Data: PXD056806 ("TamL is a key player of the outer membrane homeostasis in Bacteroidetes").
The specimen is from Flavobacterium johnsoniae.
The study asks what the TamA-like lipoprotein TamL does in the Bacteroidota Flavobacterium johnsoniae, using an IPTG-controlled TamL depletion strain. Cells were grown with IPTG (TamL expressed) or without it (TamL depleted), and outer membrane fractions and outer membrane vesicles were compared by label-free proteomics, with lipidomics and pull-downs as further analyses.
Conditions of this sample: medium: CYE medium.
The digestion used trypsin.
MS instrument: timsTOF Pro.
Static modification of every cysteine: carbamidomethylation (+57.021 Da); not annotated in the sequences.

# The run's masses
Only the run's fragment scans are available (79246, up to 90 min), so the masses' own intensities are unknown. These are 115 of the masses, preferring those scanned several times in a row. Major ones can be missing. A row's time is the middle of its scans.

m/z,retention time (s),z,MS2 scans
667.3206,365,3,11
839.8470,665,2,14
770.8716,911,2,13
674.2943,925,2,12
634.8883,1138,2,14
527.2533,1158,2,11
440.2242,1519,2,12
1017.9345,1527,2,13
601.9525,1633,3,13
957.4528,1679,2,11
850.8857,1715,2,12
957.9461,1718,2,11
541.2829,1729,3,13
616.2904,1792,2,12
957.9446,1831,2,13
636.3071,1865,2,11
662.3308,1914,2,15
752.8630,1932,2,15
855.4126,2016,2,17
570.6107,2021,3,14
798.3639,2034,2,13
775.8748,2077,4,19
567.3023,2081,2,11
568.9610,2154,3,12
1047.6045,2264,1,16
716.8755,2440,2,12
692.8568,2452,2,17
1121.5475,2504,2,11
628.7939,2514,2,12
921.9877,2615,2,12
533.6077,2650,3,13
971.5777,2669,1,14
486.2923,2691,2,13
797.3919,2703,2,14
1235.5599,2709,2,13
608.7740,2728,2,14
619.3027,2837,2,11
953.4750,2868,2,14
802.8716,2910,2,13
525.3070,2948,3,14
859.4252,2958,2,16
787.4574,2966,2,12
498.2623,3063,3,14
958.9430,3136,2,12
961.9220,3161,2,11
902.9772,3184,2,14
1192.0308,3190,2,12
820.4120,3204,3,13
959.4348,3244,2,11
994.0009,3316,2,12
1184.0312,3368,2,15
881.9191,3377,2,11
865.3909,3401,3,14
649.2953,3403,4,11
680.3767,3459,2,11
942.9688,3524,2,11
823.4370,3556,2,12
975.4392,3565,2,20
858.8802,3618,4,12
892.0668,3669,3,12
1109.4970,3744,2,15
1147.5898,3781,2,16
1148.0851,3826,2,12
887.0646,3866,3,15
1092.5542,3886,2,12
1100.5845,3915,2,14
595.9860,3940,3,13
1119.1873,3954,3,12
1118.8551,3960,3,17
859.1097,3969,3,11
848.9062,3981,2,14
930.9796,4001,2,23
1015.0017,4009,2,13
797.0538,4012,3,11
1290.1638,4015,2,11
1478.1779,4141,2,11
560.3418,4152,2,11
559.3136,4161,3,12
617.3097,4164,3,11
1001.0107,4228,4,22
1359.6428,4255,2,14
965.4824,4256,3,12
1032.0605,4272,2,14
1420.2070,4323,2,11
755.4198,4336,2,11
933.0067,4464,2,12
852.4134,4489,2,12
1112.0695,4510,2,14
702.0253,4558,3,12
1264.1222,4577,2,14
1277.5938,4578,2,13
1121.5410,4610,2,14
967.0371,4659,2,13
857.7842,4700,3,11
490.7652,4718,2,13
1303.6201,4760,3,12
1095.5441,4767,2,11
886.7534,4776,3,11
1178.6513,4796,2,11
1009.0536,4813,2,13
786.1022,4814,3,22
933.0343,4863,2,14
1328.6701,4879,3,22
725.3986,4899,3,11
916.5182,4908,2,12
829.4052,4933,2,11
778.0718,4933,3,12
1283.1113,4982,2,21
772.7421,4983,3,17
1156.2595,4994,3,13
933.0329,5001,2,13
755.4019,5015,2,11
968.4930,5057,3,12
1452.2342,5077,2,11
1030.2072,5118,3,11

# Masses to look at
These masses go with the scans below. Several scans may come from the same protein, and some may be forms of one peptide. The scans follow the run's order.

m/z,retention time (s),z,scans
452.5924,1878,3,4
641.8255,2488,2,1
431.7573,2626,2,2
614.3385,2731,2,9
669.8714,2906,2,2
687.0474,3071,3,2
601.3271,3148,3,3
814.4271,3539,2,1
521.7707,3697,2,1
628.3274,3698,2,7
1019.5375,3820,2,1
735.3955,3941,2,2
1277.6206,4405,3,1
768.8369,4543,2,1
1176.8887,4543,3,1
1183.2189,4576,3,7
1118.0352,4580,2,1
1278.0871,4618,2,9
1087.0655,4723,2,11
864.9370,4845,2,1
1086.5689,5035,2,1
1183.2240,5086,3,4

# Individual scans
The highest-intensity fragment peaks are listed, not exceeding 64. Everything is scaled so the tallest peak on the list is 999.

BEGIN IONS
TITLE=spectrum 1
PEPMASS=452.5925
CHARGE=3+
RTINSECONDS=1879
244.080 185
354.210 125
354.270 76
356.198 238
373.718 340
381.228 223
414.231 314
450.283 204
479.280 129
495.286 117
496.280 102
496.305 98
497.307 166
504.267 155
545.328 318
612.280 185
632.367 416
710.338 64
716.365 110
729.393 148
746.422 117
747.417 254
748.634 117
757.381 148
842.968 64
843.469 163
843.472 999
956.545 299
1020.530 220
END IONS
Leading candidate: QTGILPNSELRK [strong]
Explained peaks: {"y5": 632.367, "y6 +N": 746.422, "y6 2+": 373.718, "y7 +P": 843.469, "y8 +L": 956.545, "y6-NH3": 729.393, "b5-H2O": 495.286, "b5-NH3": 496.280}

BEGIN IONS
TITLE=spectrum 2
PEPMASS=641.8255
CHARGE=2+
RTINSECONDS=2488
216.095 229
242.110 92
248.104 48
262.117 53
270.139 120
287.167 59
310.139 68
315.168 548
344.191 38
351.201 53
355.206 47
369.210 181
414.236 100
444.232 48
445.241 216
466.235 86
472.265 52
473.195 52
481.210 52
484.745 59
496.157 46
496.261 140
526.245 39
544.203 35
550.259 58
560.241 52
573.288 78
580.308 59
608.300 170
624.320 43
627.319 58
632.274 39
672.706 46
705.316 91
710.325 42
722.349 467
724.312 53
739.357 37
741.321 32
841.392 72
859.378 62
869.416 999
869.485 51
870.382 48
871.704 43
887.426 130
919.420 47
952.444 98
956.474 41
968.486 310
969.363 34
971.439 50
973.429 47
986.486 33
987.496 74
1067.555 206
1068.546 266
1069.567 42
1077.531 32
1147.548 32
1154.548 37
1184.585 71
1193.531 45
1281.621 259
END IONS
Leading candidate: TNVVFNYTNT[Dehydrated]K [moderate] / TNVVFNYT[Dehydrated]NTK [very weak]
Explained peaks, assuming the first: {"y3 +NT[Dehydrated]K": 344.191, "y4 +T": 445.241, "y5 +Y": 608.300, "y6 +N": 722.349, "y7 +F": 869.416, "y8 +V": 968.486, "y8 2+": 484.745, "y9 +V": 1067.555, "b2 +TN": 216.095, "b3 +V": 315.168, "b4 +V": 414.236, "y6-NH3": 705.316, "int FN": 262.117}

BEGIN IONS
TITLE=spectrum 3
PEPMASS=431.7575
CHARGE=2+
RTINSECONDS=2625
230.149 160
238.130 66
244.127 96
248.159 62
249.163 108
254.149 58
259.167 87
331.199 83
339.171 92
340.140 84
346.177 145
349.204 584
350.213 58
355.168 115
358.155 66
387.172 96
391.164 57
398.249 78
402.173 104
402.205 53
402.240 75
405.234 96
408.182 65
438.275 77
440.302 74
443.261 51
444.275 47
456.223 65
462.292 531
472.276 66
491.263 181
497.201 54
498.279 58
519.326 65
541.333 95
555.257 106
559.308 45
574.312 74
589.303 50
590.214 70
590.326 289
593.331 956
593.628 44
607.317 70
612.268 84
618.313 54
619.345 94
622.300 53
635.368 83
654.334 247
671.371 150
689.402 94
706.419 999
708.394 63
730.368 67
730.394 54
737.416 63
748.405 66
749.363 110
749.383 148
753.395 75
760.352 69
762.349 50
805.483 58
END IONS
Leading candidate: GVIMITTK [weak] / GVLMITTK [weak]
Explained peaks, assuming the first: {"y2 +TK": 248.159, "y3 +T": 349.204, "y4 +I": 462.292, "y5 +M": 593.331, "y6 +I": 706.419, "y7 +V": 805.483, "y2-H2O": 230.149, "y3-H2O": 331.199, "y4-H2O": 444.275, "int MIT": 346.177}

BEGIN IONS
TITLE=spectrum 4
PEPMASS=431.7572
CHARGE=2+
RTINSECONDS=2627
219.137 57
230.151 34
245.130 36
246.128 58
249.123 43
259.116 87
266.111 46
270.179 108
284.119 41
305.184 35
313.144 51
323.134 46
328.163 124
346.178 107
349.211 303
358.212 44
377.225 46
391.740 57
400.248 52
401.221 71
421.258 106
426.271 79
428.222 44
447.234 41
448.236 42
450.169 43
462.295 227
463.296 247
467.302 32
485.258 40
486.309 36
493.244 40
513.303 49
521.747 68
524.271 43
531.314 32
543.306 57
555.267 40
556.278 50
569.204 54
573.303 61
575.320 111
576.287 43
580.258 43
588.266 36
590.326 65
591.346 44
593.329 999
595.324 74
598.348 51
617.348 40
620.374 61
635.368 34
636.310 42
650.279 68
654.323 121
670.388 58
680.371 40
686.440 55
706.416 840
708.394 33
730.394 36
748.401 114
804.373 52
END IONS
Leading candidate: GVIMITTK [weak] / GVLMITTK [weak]
Explained peaks, assuming the first: {"y3 +TTK": 349.211, "y4 +I": 462.295, "y5 +M": 593.329, "y6 +I": 706.416, "b3 +GVI": 270.179, "b4 +M": 401.221, "y2-H2O": 230.151, "y5-H2O": 575.320, "int IM": 245.130, "int MIT": 346.178}

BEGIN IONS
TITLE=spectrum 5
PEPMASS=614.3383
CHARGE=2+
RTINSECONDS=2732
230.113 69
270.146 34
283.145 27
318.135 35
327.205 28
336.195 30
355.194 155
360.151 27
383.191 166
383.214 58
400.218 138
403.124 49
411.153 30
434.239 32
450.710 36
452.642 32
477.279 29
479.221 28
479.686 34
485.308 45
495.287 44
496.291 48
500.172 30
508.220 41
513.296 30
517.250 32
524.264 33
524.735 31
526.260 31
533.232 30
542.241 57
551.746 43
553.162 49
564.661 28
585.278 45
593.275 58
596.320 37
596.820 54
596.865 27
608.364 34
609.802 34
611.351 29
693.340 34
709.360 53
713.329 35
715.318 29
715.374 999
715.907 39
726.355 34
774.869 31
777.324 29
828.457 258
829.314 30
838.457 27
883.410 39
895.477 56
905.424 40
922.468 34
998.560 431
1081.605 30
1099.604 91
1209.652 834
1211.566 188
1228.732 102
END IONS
Leading candidate: QTGILPNSELR [strong]
Explained peaks: {"y6": 715.374, "y7 +L": 828.457, "y9 +GI": 998.560, "y10 +T": 1099.604, "b2 +QT": 230.113, "b4 +GI": 400.218, "b5 +L": 513.296, "y10-H2O": 1081.605, "b4-NH3": 383.191, "b5-H2O": 495.287, "b9-H2O": 922.468, "a5": 485.308}

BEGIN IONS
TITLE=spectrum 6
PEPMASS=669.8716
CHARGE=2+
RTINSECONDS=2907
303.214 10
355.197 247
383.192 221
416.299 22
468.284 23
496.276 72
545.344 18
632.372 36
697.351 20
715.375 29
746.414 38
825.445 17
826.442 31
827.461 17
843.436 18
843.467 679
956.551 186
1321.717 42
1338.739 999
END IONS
Against scan 1, this peptide measures about 17.03 Da lighter. The peaks in common include scan 1's y5, y6, y7 and y8.
Leading candidate: [Gln->pyro-Glu]-QTGILPNSELRK [very strong]
Explained peaks: {"y2 +RK": 303.214, "y3 +L": 416.299, "y4 +E": 545.344, "y5 +S": 632.372, "y6 +N": 746.414, "y7 +P": 843.467, "y8 +L": 956.551, "b4": 383.192, "b5 +L": 496.276, "y7-NH3": 826.442, "a4": 355.197, "a5": 468.284, "precursor": 1338.739}

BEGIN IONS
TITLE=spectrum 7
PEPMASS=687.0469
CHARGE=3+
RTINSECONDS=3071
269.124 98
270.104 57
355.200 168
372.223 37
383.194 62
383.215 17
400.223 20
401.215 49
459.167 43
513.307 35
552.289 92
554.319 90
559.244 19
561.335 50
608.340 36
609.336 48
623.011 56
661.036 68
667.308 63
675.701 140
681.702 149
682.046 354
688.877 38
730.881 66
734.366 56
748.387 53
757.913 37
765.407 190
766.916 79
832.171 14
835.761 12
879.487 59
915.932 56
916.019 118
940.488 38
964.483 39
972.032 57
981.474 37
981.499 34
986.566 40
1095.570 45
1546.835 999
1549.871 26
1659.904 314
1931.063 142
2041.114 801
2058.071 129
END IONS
Compared with scan 5, the neutral mass is about 831.46 Da heavier. The peaks in common include scan 5's b4 and b5. Moved by the same mass: scan 5's y6 to 1546.835 (y13 here), y7 to 1659.904 (y14 here), y10 to 1931.063 (y17 here).
Leading candidate: QTGILPNSELRKNNFSLK [strong]
Explained peaks: {"y5": 608.340, "y13": 1546.835, "y14 +L": 1659.904, "y17 +TGI": 1931.063, "b4": 400.223, "b5 +L": 513.307, "b9": 940.488, "y13-NH3 2+": 765.407, "b3-H2O": 269.124, "b3-NH3": 270.104, "b4-NH3": 383.194, "a4": 372.223}

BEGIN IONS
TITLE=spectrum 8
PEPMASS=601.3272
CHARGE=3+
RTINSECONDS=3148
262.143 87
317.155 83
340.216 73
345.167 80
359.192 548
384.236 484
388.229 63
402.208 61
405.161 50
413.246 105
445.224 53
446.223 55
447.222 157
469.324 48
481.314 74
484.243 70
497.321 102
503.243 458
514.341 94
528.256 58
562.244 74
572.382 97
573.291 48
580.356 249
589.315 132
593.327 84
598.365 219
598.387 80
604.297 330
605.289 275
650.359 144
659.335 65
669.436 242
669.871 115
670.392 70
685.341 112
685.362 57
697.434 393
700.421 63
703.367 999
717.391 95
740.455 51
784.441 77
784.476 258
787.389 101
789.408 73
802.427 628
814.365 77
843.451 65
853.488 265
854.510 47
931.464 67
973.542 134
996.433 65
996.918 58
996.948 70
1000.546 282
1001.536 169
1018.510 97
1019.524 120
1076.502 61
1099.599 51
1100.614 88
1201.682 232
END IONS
Leading candidate: RGLGITVSSEVVTGSPDK [very strong]
Explained peaks: {"y2 +DK": 262.143, "y3 +P": 359.192, "y4 +S": 446.223, "y5 +G": 503.243, "y6 +T": 604.297, "y7 +V": 703.367, "y8 +V": 802.427, "y9 +E": 931.464, "y10 +S": 1018.510, "b4": 384.236, "b5 +I": 497.321, "b6 +T": 598.365, "b7 +V": 697.434, "b8 +S": 784.476, "b10 +SE": 1000.546, "b11 +V": 1099.599, "b13 2+ +VT": 650.359, "y7-H2O": 685.362, "b6-H2O": 580.356, "b7-H2O 2+": 340.216, "b9-H2O": 853.488, "b14-H2O 2+": 669.871, "a5": 469.324, "a7": 669.436}

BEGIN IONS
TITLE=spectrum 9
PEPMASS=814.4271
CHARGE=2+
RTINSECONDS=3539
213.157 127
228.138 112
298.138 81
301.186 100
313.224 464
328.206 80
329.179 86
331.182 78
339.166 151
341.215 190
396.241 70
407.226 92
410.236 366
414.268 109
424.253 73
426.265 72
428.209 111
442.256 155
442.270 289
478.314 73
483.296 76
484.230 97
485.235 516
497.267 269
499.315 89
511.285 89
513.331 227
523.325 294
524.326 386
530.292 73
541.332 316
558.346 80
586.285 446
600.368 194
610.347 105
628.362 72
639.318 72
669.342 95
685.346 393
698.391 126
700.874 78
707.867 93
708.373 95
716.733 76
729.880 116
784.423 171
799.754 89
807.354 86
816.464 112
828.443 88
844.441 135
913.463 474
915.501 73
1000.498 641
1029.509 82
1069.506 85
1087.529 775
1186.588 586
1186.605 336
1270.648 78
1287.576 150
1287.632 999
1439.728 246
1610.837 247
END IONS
Leading candidate: GLGITVSSEVVTGS[Dehydrated]PDK [weak] / GLGITVSSEVVTGSPD[Dehydrated]K [weak]
Explained peaks, assuming the first: {"y4": 428.209, "y5 +G": 485.235, "y6 +T": 586.285, "y7 +V": 685.346, "y8 +V": 784.423, "y9 +E": 913.463, "y10 +S": 1000.498, "y11 +S": 1087.529, "y12 +V": 1186.588, "y13 +T": 1287.632, "y14 2+ +I": 700.874, "b3 +GLG": 228.138, "b4 +I": 341.215, "b5 +T": 442.270, "b6 +V": 541.332, "b7 +S": 628.362, "b9 +SE": 844.441, "y11-H2O": 1069.506, "y15-H2O": 1439.728, "b5-H2O": 424.253, "b6-H2O": 523.325, "b7-H2O": 610.347, "a4": 313.224, "a5": 414.268, "a7": 600.368}

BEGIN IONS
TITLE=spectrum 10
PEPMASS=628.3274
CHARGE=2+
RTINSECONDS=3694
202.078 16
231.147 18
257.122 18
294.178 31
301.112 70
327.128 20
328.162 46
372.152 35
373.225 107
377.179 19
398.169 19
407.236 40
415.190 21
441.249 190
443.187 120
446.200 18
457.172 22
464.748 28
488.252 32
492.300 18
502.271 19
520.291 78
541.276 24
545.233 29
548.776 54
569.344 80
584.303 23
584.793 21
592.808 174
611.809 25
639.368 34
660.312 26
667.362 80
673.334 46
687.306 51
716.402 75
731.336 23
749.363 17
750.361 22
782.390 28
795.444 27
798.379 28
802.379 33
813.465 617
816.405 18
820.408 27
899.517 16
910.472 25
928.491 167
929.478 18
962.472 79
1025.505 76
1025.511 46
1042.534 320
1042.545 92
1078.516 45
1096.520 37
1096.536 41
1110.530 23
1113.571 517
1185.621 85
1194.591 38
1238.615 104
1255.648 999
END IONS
Leading candidate: AAANDPFKFFK [very strong]
Explained peaks: {"y2 +FK": 294.178, "y3 +F": 441.249, "y4 +K": 569.344, "y6 +PF": 813.465, "y6 2+": 407.236, "y7 +D": 928.491, "y7 2+": 464.748, "y8 +N": 1042.534, "y9 +A": 1113.571, "y10 2+ +A": 592.808, "b4": 328.162, "b5 +D": 443.187, "b7 +PF": 687.306, "b9 +KF": 962.472, "y7-H2O": 910.472, "y8-NH3": 1025.511, "y9-NH3": 1096.536, "y9-NH3 2+": 548.776, "b8-NH3": 798.379, "a5": 415.190, "precursor": 1255.648, "int AAN": 257.122, "int AND": 301.112, "int NDP": 327.128, "int AAND": 372.152, "int PFK": 373.225, "int ANDP": 398.169, "int DPFK": 488.252, "int PFKF": 520.291, "int PFKFF": 667.362}

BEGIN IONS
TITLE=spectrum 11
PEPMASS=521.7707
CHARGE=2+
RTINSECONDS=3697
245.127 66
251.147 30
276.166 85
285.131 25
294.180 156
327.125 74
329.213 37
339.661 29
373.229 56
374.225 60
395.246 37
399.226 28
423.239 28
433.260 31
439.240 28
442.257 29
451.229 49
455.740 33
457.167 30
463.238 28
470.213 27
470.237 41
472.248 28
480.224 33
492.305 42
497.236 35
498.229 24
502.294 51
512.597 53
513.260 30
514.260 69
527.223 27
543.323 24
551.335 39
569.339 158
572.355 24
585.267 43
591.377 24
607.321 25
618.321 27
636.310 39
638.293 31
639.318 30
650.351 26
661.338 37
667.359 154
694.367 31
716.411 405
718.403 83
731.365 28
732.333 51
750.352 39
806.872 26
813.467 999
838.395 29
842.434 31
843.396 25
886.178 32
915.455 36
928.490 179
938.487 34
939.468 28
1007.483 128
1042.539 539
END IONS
Against scan 10, this peptide measures about 213.11 Da lighter. Recurring here: scan 10's y2, y4, y6 and y7.
Leading candidate: NDPFKFFK [very strong]
Explained peaks: {"y2 +FK": 294.180, "y4 +KF": 569.339, "y5 +F": 716.411, "y6 +P": 813.467, "y7 +D": 928.490, "b3 +NDP": 327.125, "y3-H2O": 423.239, "y4-H2O": 551.335, "y7-H2O 2+": 455.740, "b4-NH3": 457.167, "b5-NH3": 585.267, "b6-NH3": 732.333, "precursor-NH3 2+": 513.260, "precursor": 1042.539, "int PF": 245.127, "int PFKFF": 667.359}

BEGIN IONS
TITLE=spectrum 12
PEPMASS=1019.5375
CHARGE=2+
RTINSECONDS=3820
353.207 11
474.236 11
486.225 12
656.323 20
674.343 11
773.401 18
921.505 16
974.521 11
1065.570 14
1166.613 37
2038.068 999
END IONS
Leading candidate: GITVSSEVVTGSPDKSTFVK [strong]
Explained peaks: {"y8": 921.505, "y10 +GS": 1065.570, "y11 +T": 1166.613, "b7": 674.343, "b8 +V": 773.401, "b7-H2O": 656.323}

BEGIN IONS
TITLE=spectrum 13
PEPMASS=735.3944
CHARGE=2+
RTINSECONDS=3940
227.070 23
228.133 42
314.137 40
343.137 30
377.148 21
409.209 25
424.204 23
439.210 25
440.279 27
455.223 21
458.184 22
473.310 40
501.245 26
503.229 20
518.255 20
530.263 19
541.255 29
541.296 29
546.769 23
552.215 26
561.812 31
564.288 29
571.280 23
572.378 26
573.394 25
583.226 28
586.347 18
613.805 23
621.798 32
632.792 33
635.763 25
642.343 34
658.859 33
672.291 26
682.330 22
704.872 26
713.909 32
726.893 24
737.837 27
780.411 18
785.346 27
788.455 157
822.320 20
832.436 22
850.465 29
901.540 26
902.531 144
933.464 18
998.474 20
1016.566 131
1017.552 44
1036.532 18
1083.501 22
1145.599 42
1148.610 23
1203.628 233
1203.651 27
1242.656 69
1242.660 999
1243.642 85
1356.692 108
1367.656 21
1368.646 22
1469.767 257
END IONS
Leading candidate: INPEDIESVNVLK [very strong]
Explained peaks: {"y4": 473.310, "y5 +V": 572.378, "y7 +ES": 788.455, "y8 +I": 901.540, "y9 +D": 1016.566, "y10 +E": 1145.599, "y11 +P": 1242.660, "y12 +N": 1356.692, "b2 +IN": 228.133, "b6": 682.330, "precursor-NH3 2+": 726.893}

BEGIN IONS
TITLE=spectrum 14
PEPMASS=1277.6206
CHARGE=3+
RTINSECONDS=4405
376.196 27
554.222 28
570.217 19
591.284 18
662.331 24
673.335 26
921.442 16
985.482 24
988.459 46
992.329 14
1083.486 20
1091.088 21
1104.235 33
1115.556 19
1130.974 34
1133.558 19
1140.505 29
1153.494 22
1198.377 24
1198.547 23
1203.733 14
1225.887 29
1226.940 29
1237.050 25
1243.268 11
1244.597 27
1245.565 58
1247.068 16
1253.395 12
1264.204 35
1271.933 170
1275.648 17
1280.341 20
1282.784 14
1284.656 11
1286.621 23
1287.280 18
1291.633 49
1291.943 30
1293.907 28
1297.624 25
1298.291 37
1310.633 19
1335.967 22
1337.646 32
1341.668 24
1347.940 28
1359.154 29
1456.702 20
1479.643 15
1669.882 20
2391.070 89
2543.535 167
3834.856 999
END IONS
Leading candidate: GVKAIGQSNEMLIVIDGMPINNGNNTNDGTTAQSSGGR [weak]
Explained peaks: {"y4": 376.196, "y6 +QS": 591.284, "y7 +A": 662.331, "y10 +GTT": 921.442, "y15": 1479.643, "y24": 2391.070, "y25 2+ +V": 1245.565, "b11": 1115.556, "b21 2+": 1091.088, "y23-NH3 2+": 1130.974, "y25-NH3 2+": 1237.050, "precursor-NH3 3+": 1271.933}

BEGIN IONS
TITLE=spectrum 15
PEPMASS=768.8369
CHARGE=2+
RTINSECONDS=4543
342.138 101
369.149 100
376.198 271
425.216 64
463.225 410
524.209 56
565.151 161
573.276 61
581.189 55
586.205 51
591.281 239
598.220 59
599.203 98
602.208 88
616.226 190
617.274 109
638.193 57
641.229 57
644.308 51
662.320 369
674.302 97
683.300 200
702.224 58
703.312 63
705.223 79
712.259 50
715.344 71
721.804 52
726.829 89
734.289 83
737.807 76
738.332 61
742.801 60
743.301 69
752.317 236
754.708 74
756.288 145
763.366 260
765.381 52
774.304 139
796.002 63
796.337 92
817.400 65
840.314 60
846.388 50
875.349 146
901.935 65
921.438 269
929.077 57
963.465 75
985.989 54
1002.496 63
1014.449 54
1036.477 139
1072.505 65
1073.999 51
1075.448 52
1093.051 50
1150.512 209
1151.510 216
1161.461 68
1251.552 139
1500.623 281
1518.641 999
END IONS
Leading candidate: GNNTNDGTTAQSSGGR [very strong]
Explained peaks: {"y4": 376.198, "y5 +S": 463.225, "y6 +Q": 591.281, "y7 +A": 662.320, "y8 +T": 763.366, "y10 +GT": 921.438, "y11 +D": 1036.477, "y12 +N": 1150.512, "y13 +T": 1251.552, "y14 2+ +N": 683.300, "b6": 616.226, "b8 +GT": 774.304, "b9 +T": 875.349, "b12 +AQS": 1161.461, "y6-H2O": 573.276, "y7-H2O": 644.308, "y13-H2O 2+": 617.274, "y14-H2O 2+": 674.302, "b4-H2O": 369.149, "b6-H2O": 598.220, "b6-NH3": 599.203, "b8-H2O": 756.288, "y12 iso1": 1151.510}

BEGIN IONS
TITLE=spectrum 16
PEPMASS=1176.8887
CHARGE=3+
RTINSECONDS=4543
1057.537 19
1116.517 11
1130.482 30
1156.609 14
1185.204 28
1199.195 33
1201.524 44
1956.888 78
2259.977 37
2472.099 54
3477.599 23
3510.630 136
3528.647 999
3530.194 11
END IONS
Leading candidate: unassigned

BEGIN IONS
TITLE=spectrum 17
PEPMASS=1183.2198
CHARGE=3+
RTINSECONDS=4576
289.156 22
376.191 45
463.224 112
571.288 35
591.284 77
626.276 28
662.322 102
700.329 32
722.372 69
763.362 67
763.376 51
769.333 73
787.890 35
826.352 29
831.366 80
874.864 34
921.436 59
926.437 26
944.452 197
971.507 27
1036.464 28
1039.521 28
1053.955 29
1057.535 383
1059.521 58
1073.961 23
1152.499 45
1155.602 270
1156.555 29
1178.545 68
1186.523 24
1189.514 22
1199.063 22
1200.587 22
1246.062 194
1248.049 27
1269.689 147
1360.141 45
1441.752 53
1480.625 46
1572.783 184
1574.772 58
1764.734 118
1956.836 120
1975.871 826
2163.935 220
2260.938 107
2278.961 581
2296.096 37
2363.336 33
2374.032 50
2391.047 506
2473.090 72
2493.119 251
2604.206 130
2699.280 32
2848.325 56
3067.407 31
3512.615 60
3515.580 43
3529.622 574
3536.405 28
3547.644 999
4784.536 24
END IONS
Leading candidate: AIGQSNEMLIVIDGMPINNGN[Deamidated]NTNDGTTAQSSGGR [very weak] / AIGQSNEMLIVIDGMPINNGNN[Deamidated]TNDGTTAQSSGGR [very weak] / AIGQSNEMLIVIDGMPINNGNNTN[Deamidated]DGTTAQSSGGR [very weak]
Explained peaks, assuming the first: {"y3 +GGR": 289.156, "y4 +S": 376.191, "y5 +S": 463.224, "y6 +Q": 591.284, "y7 +A": 662.322, "y8 +T": 763.376, "y10 +GT": 921.436, "y11 +D": 1036.464, "y13 2+ +TN": 626.276, "y15 +N[Deamidated]N": 1480.625, "y16 2+ +G": 769.333, "y17 2+ +N": 826.352, "y20 +PIN": 1975.871, "y21 2+ +M": 1053.955, "y22 +G": 2163.935, "y23 +D": 2278.961, "y25 2+ +VI": 1246.062, "y26 +I": 2604.206, "y28 +ML": 2848.325, "b6": 571.288, "b7 +E": 700.329, "b8 +M": 831.366, "b9 +L": 944.452, "b10 +I": 1057.535, "b12 +VI": 1269.689, "b14 +DG": 1441.752, "b15 +M": 1572.783, "y18-NH3 2+": 874.864, "y22-NH3 2+": 1073.961, "y23-H2O": 2260.938, "y24-H2O": 2374.032, "y25-H2O": 2473.090, "y27-H2O": 2699.280, "b9-H2O": 926.437, "b10-H2O": 1039.521, "b30-H2O": 3067.407, "precursor": 3547.644}

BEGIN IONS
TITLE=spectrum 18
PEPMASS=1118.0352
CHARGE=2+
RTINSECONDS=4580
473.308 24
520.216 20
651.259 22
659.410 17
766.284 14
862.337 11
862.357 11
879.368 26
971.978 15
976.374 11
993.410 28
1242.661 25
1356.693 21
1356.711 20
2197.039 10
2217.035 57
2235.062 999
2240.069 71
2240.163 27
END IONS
Compared with scan 13, the neutral mass is about 765.28 Da heavier. Recurring here: scan 13's y4, y11 and y12. Moved by the same mass: that scan's b2 to 993.410 (b9 here).
Leading candidate: YGNNAMDINPEDIESVNVLK [strong]
Explained peaks: {"y4": 473.308, "y6 +SV": 659.410, "y11": 1242.661, "y12 +N": 1356.693, "b5": 520.216, "b6 +M": 651.259, "b7 +D": 766.284, "b8 +I": 879.368, "b9 +N": 993.410, "b8-NH3": 862.337, "precursor": 2235.062}

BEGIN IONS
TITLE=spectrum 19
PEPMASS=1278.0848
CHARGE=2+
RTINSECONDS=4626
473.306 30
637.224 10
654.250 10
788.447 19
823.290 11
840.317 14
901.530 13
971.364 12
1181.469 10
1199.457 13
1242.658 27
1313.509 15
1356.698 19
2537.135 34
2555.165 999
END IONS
Against scan 18, the neutral mass is about 320.10 Da heavier. Recurring here: scan 18's y4, y11 and y12. Moved by the same mass: that scan's b5 to 840.317 (b8 here), b6 to 971.364 (b9 here), b8 to 1199.457 (b11 here), b9 to 1313.509 (b12 here).
Leading candidate: GFDYGNN[Deamidated]AMDINPEDIESVNVLK [moderate] / GFDYGN[Deamidated]NAMDINPEDIESVNVLK [very weak]
Explained peaks, assuming the first: {"y4": 473.306, "y7 +ESV": 788.447, "y8 +I": 901.530, "y11 +PED": 1242.658, "y12 +N": 1356.698, "b6": 654.250, "b8 +N[Deamidated]A": 840.317, "b9 +M": 971.364, "b11 +DI": 1199.457, "b12 +N": 1313.509, "b6-NH3": 637.224, "b8-NH3": 823.290, "b11-H2O": 1181.469, "precursor": 2555.165}

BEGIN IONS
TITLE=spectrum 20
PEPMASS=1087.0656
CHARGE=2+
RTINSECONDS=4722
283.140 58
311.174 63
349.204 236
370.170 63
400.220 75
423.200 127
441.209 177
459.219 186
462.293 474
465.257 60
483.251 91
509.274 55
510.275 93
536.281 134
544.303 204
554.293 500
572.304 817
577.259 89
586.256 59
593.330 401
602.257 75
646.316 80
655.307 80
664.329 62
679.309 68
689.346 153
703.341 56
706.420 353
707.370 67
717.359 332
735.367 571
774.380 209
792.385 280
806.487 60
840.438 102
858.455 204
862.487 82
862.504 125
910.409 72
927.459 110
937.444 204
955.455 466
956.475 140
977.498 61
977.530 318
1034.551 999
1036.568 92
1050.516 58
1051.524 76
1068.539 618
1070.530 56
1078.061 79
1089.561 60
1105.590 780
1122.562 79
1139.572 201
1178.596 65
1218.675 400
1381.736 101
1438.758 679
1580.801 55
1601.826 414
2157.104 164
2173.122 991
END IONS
Leading candidate: GATASALYGYLAGN[Deamidated]GVLMITTK [very strong]
Explained peaks: {"y3 +TTK": 349.204, "y4 +I": 462.293, "y5 +M": 593.330, "y6 +L": 706.420, "y8 +GV": 862.504, "y9 +N[Deamidated]": 977.530, "y10 +G": 1034.551, "y11 +A": 1105.590, "y12 +L": 1218.675, "y13 +Y": 1381.736, "y14 +G": 1438.758, "y15 +Y": 1601.826, "b6": 459.219, "b7 +L": 572.304, "b8 +Y": 735.367, "b9 +G": 792.385, "b10 +Y": 955.455, "b11 +L": 1068.539, "b12 +A": 1139.572, "b17": 1580.801, "b4-H2O": 283.140, "b5-H2O": 370.170, "b6-H2O": 441.209, "b7-H2O": 554.293, "b8-H2O": 717.359, "b9-H2O": 774.380, "b10-H2O": 937.444, "b11-H2O": 1050.516, "b13-H2O": 1178.596, "a8": 707.370, "a10": 927.459, "precursor-H2O 2+": 1078.061, "precursor": 2173.122, "b11-H2O iso1": 1051.524}

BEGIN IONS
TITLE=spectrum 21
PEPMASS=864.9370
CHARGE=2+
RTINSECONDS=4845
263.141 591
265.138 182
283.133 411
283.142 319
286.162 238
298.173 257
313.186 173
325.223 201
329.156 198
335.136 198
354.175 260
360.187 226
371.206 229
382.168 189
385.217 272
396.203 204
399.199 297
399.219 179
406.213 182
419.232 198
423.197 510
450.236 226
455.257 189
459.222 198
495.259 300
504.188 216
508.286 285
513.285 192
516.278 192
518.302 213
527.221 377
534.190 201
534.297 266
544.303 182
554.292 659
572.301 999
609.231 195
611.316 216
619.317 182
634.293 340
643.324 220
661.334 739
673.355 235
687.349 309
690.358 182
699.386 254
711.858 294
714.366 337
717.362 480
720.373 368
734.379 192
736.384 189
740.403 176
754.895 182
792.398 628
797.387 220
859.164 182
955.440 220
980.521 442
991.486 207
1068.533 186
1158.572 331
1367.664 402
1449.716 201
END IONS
Compared with scan 20, the neutral mass is about 444.26 Da lighter. Recurring here: scan 20's b6, b7, b9, b10 and b11. Moved by the same mass: scan 20's y11 to 661.334 (y7 here).
Leading candidate: GATASALYGYLAGNGVLM [strong]
Explained peaks: {"y2 +LM": 263.141, "y4 +GV": 419.232, "y7 +AGN": 661.334, "b6": 459.222, "b7 +L": 572.301, "b9 +YG": 792.398, "b10 +Y": 955.440, "b11 +L": 1068.533, "b15": 1367.664, "b4-H2O": 283.142, "b7-H2O": 554.292, "b8-H2O": 717.362, "b16-NH3": 1449.716}

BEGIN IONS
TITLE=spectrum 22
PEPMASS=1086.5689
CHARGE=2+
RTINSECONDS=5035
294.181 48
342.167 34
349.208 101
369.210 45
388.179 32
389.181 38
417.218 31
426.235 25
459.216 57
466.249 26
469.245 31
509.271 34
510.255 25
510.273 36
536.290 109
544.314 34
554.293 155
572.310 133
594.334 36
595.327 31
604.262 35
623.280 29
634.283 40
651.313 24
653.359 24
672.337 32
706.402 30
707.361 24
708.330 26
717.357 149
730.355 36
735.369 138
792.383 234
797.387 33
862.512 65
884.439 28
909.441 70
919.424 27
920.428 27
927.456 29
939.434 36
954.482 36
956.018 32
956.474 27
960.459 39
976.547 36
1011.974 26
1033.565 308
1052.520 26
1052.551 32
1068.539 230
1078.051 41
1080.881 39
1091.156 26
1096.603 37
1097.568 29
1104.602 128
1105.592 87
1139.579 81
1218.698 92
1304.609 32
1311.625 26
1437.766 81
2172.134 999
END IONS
Relative to scan 20, this peptide measures about 0.99 Da lighter. Shared peaks include scan 20's b6, b7, b8, b9, b11, b12, y3 and y8. Shifted by that mass: scan 20's y9 to 976.547, y10 to 1033.565, y11 to 1104.602, y14 to 1437.766.
Leading candidate: GATASALYGYLAGNGVLMITTK [strong]
Explained peaks: {"y3 +TTK": 349.208, "y8": 862.512, "y9 +N": 976.547, "y10 +G": 1033.565, "y11 +A": 1104.602, "y14 +GYL": 1437.766, "b5": 388.179, "b6 +A": 459.216, "b7 +L": 572.310, "b8 +Y": 735.369, "b9 +G": 792.383, "b11 +YL": 1068.539, "b12 +A": 1139.579, "b7-H2O": 554.293, "b8-H2O": 717.357, "precursor-NH3 2+": 1078.051, "precursor": 2172.134}

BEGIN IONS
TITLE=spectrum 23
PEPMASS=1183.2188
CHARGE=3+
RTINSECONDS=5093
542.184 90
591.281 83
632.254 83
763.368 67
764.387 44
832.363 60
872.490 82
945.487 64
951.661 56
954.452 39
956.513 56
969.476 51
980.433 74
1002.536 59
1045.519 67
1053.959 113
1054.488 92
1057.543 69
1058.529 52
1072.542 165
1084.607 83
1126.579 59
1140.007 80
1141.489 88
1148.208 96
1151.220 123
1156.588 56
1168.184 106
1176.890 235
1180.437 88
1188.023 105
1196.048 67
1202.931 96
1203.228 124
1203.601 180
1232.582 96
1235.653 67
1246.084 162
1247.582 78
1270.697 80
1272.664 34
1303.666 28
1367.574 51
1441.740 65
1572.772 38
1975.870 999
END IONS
Leading candidate: AIGQSNEMLIVIDGMPINN[Deamidated]GNNTNDGTTAQSSGGR [very weak] / AIGQSNEMLIVIDGMPIN[Deamidated]NGNNTNDGTTAQSSGGR [very weak] / AIGQSNEMLIVIDGMPINNGN[Deamidated]NTNDGTTAQSSGGR [very weak] / AIGQSNEMLIVIDGMPINNGNN[Deamidated]TNDGTTAQSSGGR [very weak]
Explained peaks, assuming the first: {"y6": 591.281, "y8 +TA": 763.368, "y20": 1975.870, "y21 2+ +M": 1053.959, "y25 2+": 1246.084, "b10": 1057.543, "b11 +V": 1156.588, "b14 +IDG": 1441.740, "b15 +M": 1572.772, "y24-NH3 2+": 1188.023}

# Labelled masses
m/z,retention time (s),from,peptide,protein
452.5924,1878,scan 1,QTGILPNSELRK,SusC-like TonB-dependent receptor (A5FMY7)
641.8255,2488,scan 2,TNVVFNYTNT[Dehydrated]K (site uncertain),SusC-like TonB-dependent receptor (A5FMY7)
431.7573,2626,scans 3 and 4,GVIMITTK (I or L uncertain),SusC-like TonB-dependent receptor (A5FMY7)
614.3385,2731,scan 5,QTGILPNSELR,SusC-like TonB-dependent receptor (A5FMY7)
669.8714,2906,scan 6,[Gln->pyro-Glu]-QTGILPNSELRK,SusC-like TonB-dependent receptor (A5FMY7)
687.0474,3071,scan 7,QTGILPNSELRKNNFSLK,SusC-like TonB-dependent receptor (A5FMY7)
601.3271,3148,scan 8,RGLGITVSSEVVTGSPDK,SusC-like TonB-dependent receptor (A5FMY7)
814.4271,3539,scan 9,GLGITVSSEVVTGS[Dehydrated]PDK (site uncertain),SusC-like TonB-dependent receptor (A5FMY7)
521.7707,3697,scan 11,NDPFKFFK,SusC-like TonB-dependent receptor (A5FMY7)
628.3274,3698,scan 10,AAANDPFKFFK,SusC-like TonB-dependent receptor (A5FMY7)
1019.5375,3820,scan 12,GITVSSEVVTGSPDKSTFVK,SusC-like TonB-dependent receptor (A5FMY7)
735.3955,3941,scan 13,INPEDIESVNVLK,SusC-like TonB-dependent receptor (A5FMY7)
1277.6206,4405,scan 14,GVKAIGQSNEMLIVIDGMPINNGNNTNDGTTAQSSGGR (uncertain),"SusC-like TonB-dependent receptor (A5FMY7), if the peptide is right"
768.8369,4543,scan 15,GNNTNDGTTAQSSGGR,SusC-like TonB-dependent receptor (A5FMY7)
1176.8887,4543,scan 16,unlabelled,-
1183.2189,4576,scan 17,AIGQSNEMLIVIDGMPINNGN[Deamidated]NTNDGTTAQSSGGR (site uncertain),SusC-like TonB-dependent receptor (A5FMY7)
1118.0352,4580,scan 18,YGNNAMDINPEDIESVNVLK,SusC-like TonB-dependent receptor (A5FMY7)
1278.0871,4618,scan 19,GFDYGNN[Deamidated]AMDINPEDIESVNVLK (site uncertain),SusC-like TonB-dependent receptor (A5FMY7)
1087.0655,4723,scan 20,GATASALYGYLAGN[Deamidated]GVLMITTK,SusC-like TonB-dependent receptor (A5FMY7)
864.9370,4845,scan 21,GATASALYGYLAGNGVLM,SusC-like TonB-dependent receptor (A5FMY7)
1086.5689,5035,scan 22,GATASALYGYLAGNGVLMITTK,SusC-like TonB-dependent receptor (A5FMY7)
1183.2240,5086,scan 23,AIGQSNEMLIVIDGMPINN[Deamidated]GNNTNDGTTAQSSGGR (only a guess),"SusC-like TonB-dependent receptor (A5FMY7), if the peptide is right"

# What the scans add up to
- Scans 1, 2, 3, 4, 5, 6, 7, 8, 9, 10, 11, 12, 13, 15, 17, 18, 19, 20, 21 and 22: 17 peptides of SusC-like TonB-dependent receptor (Fjoh_0403, A5FMY7). These scans cover residues 172-251, 257-279, 348-358 and 376-404 of its 1083 residues. Scans 14 and 23 may belong here too.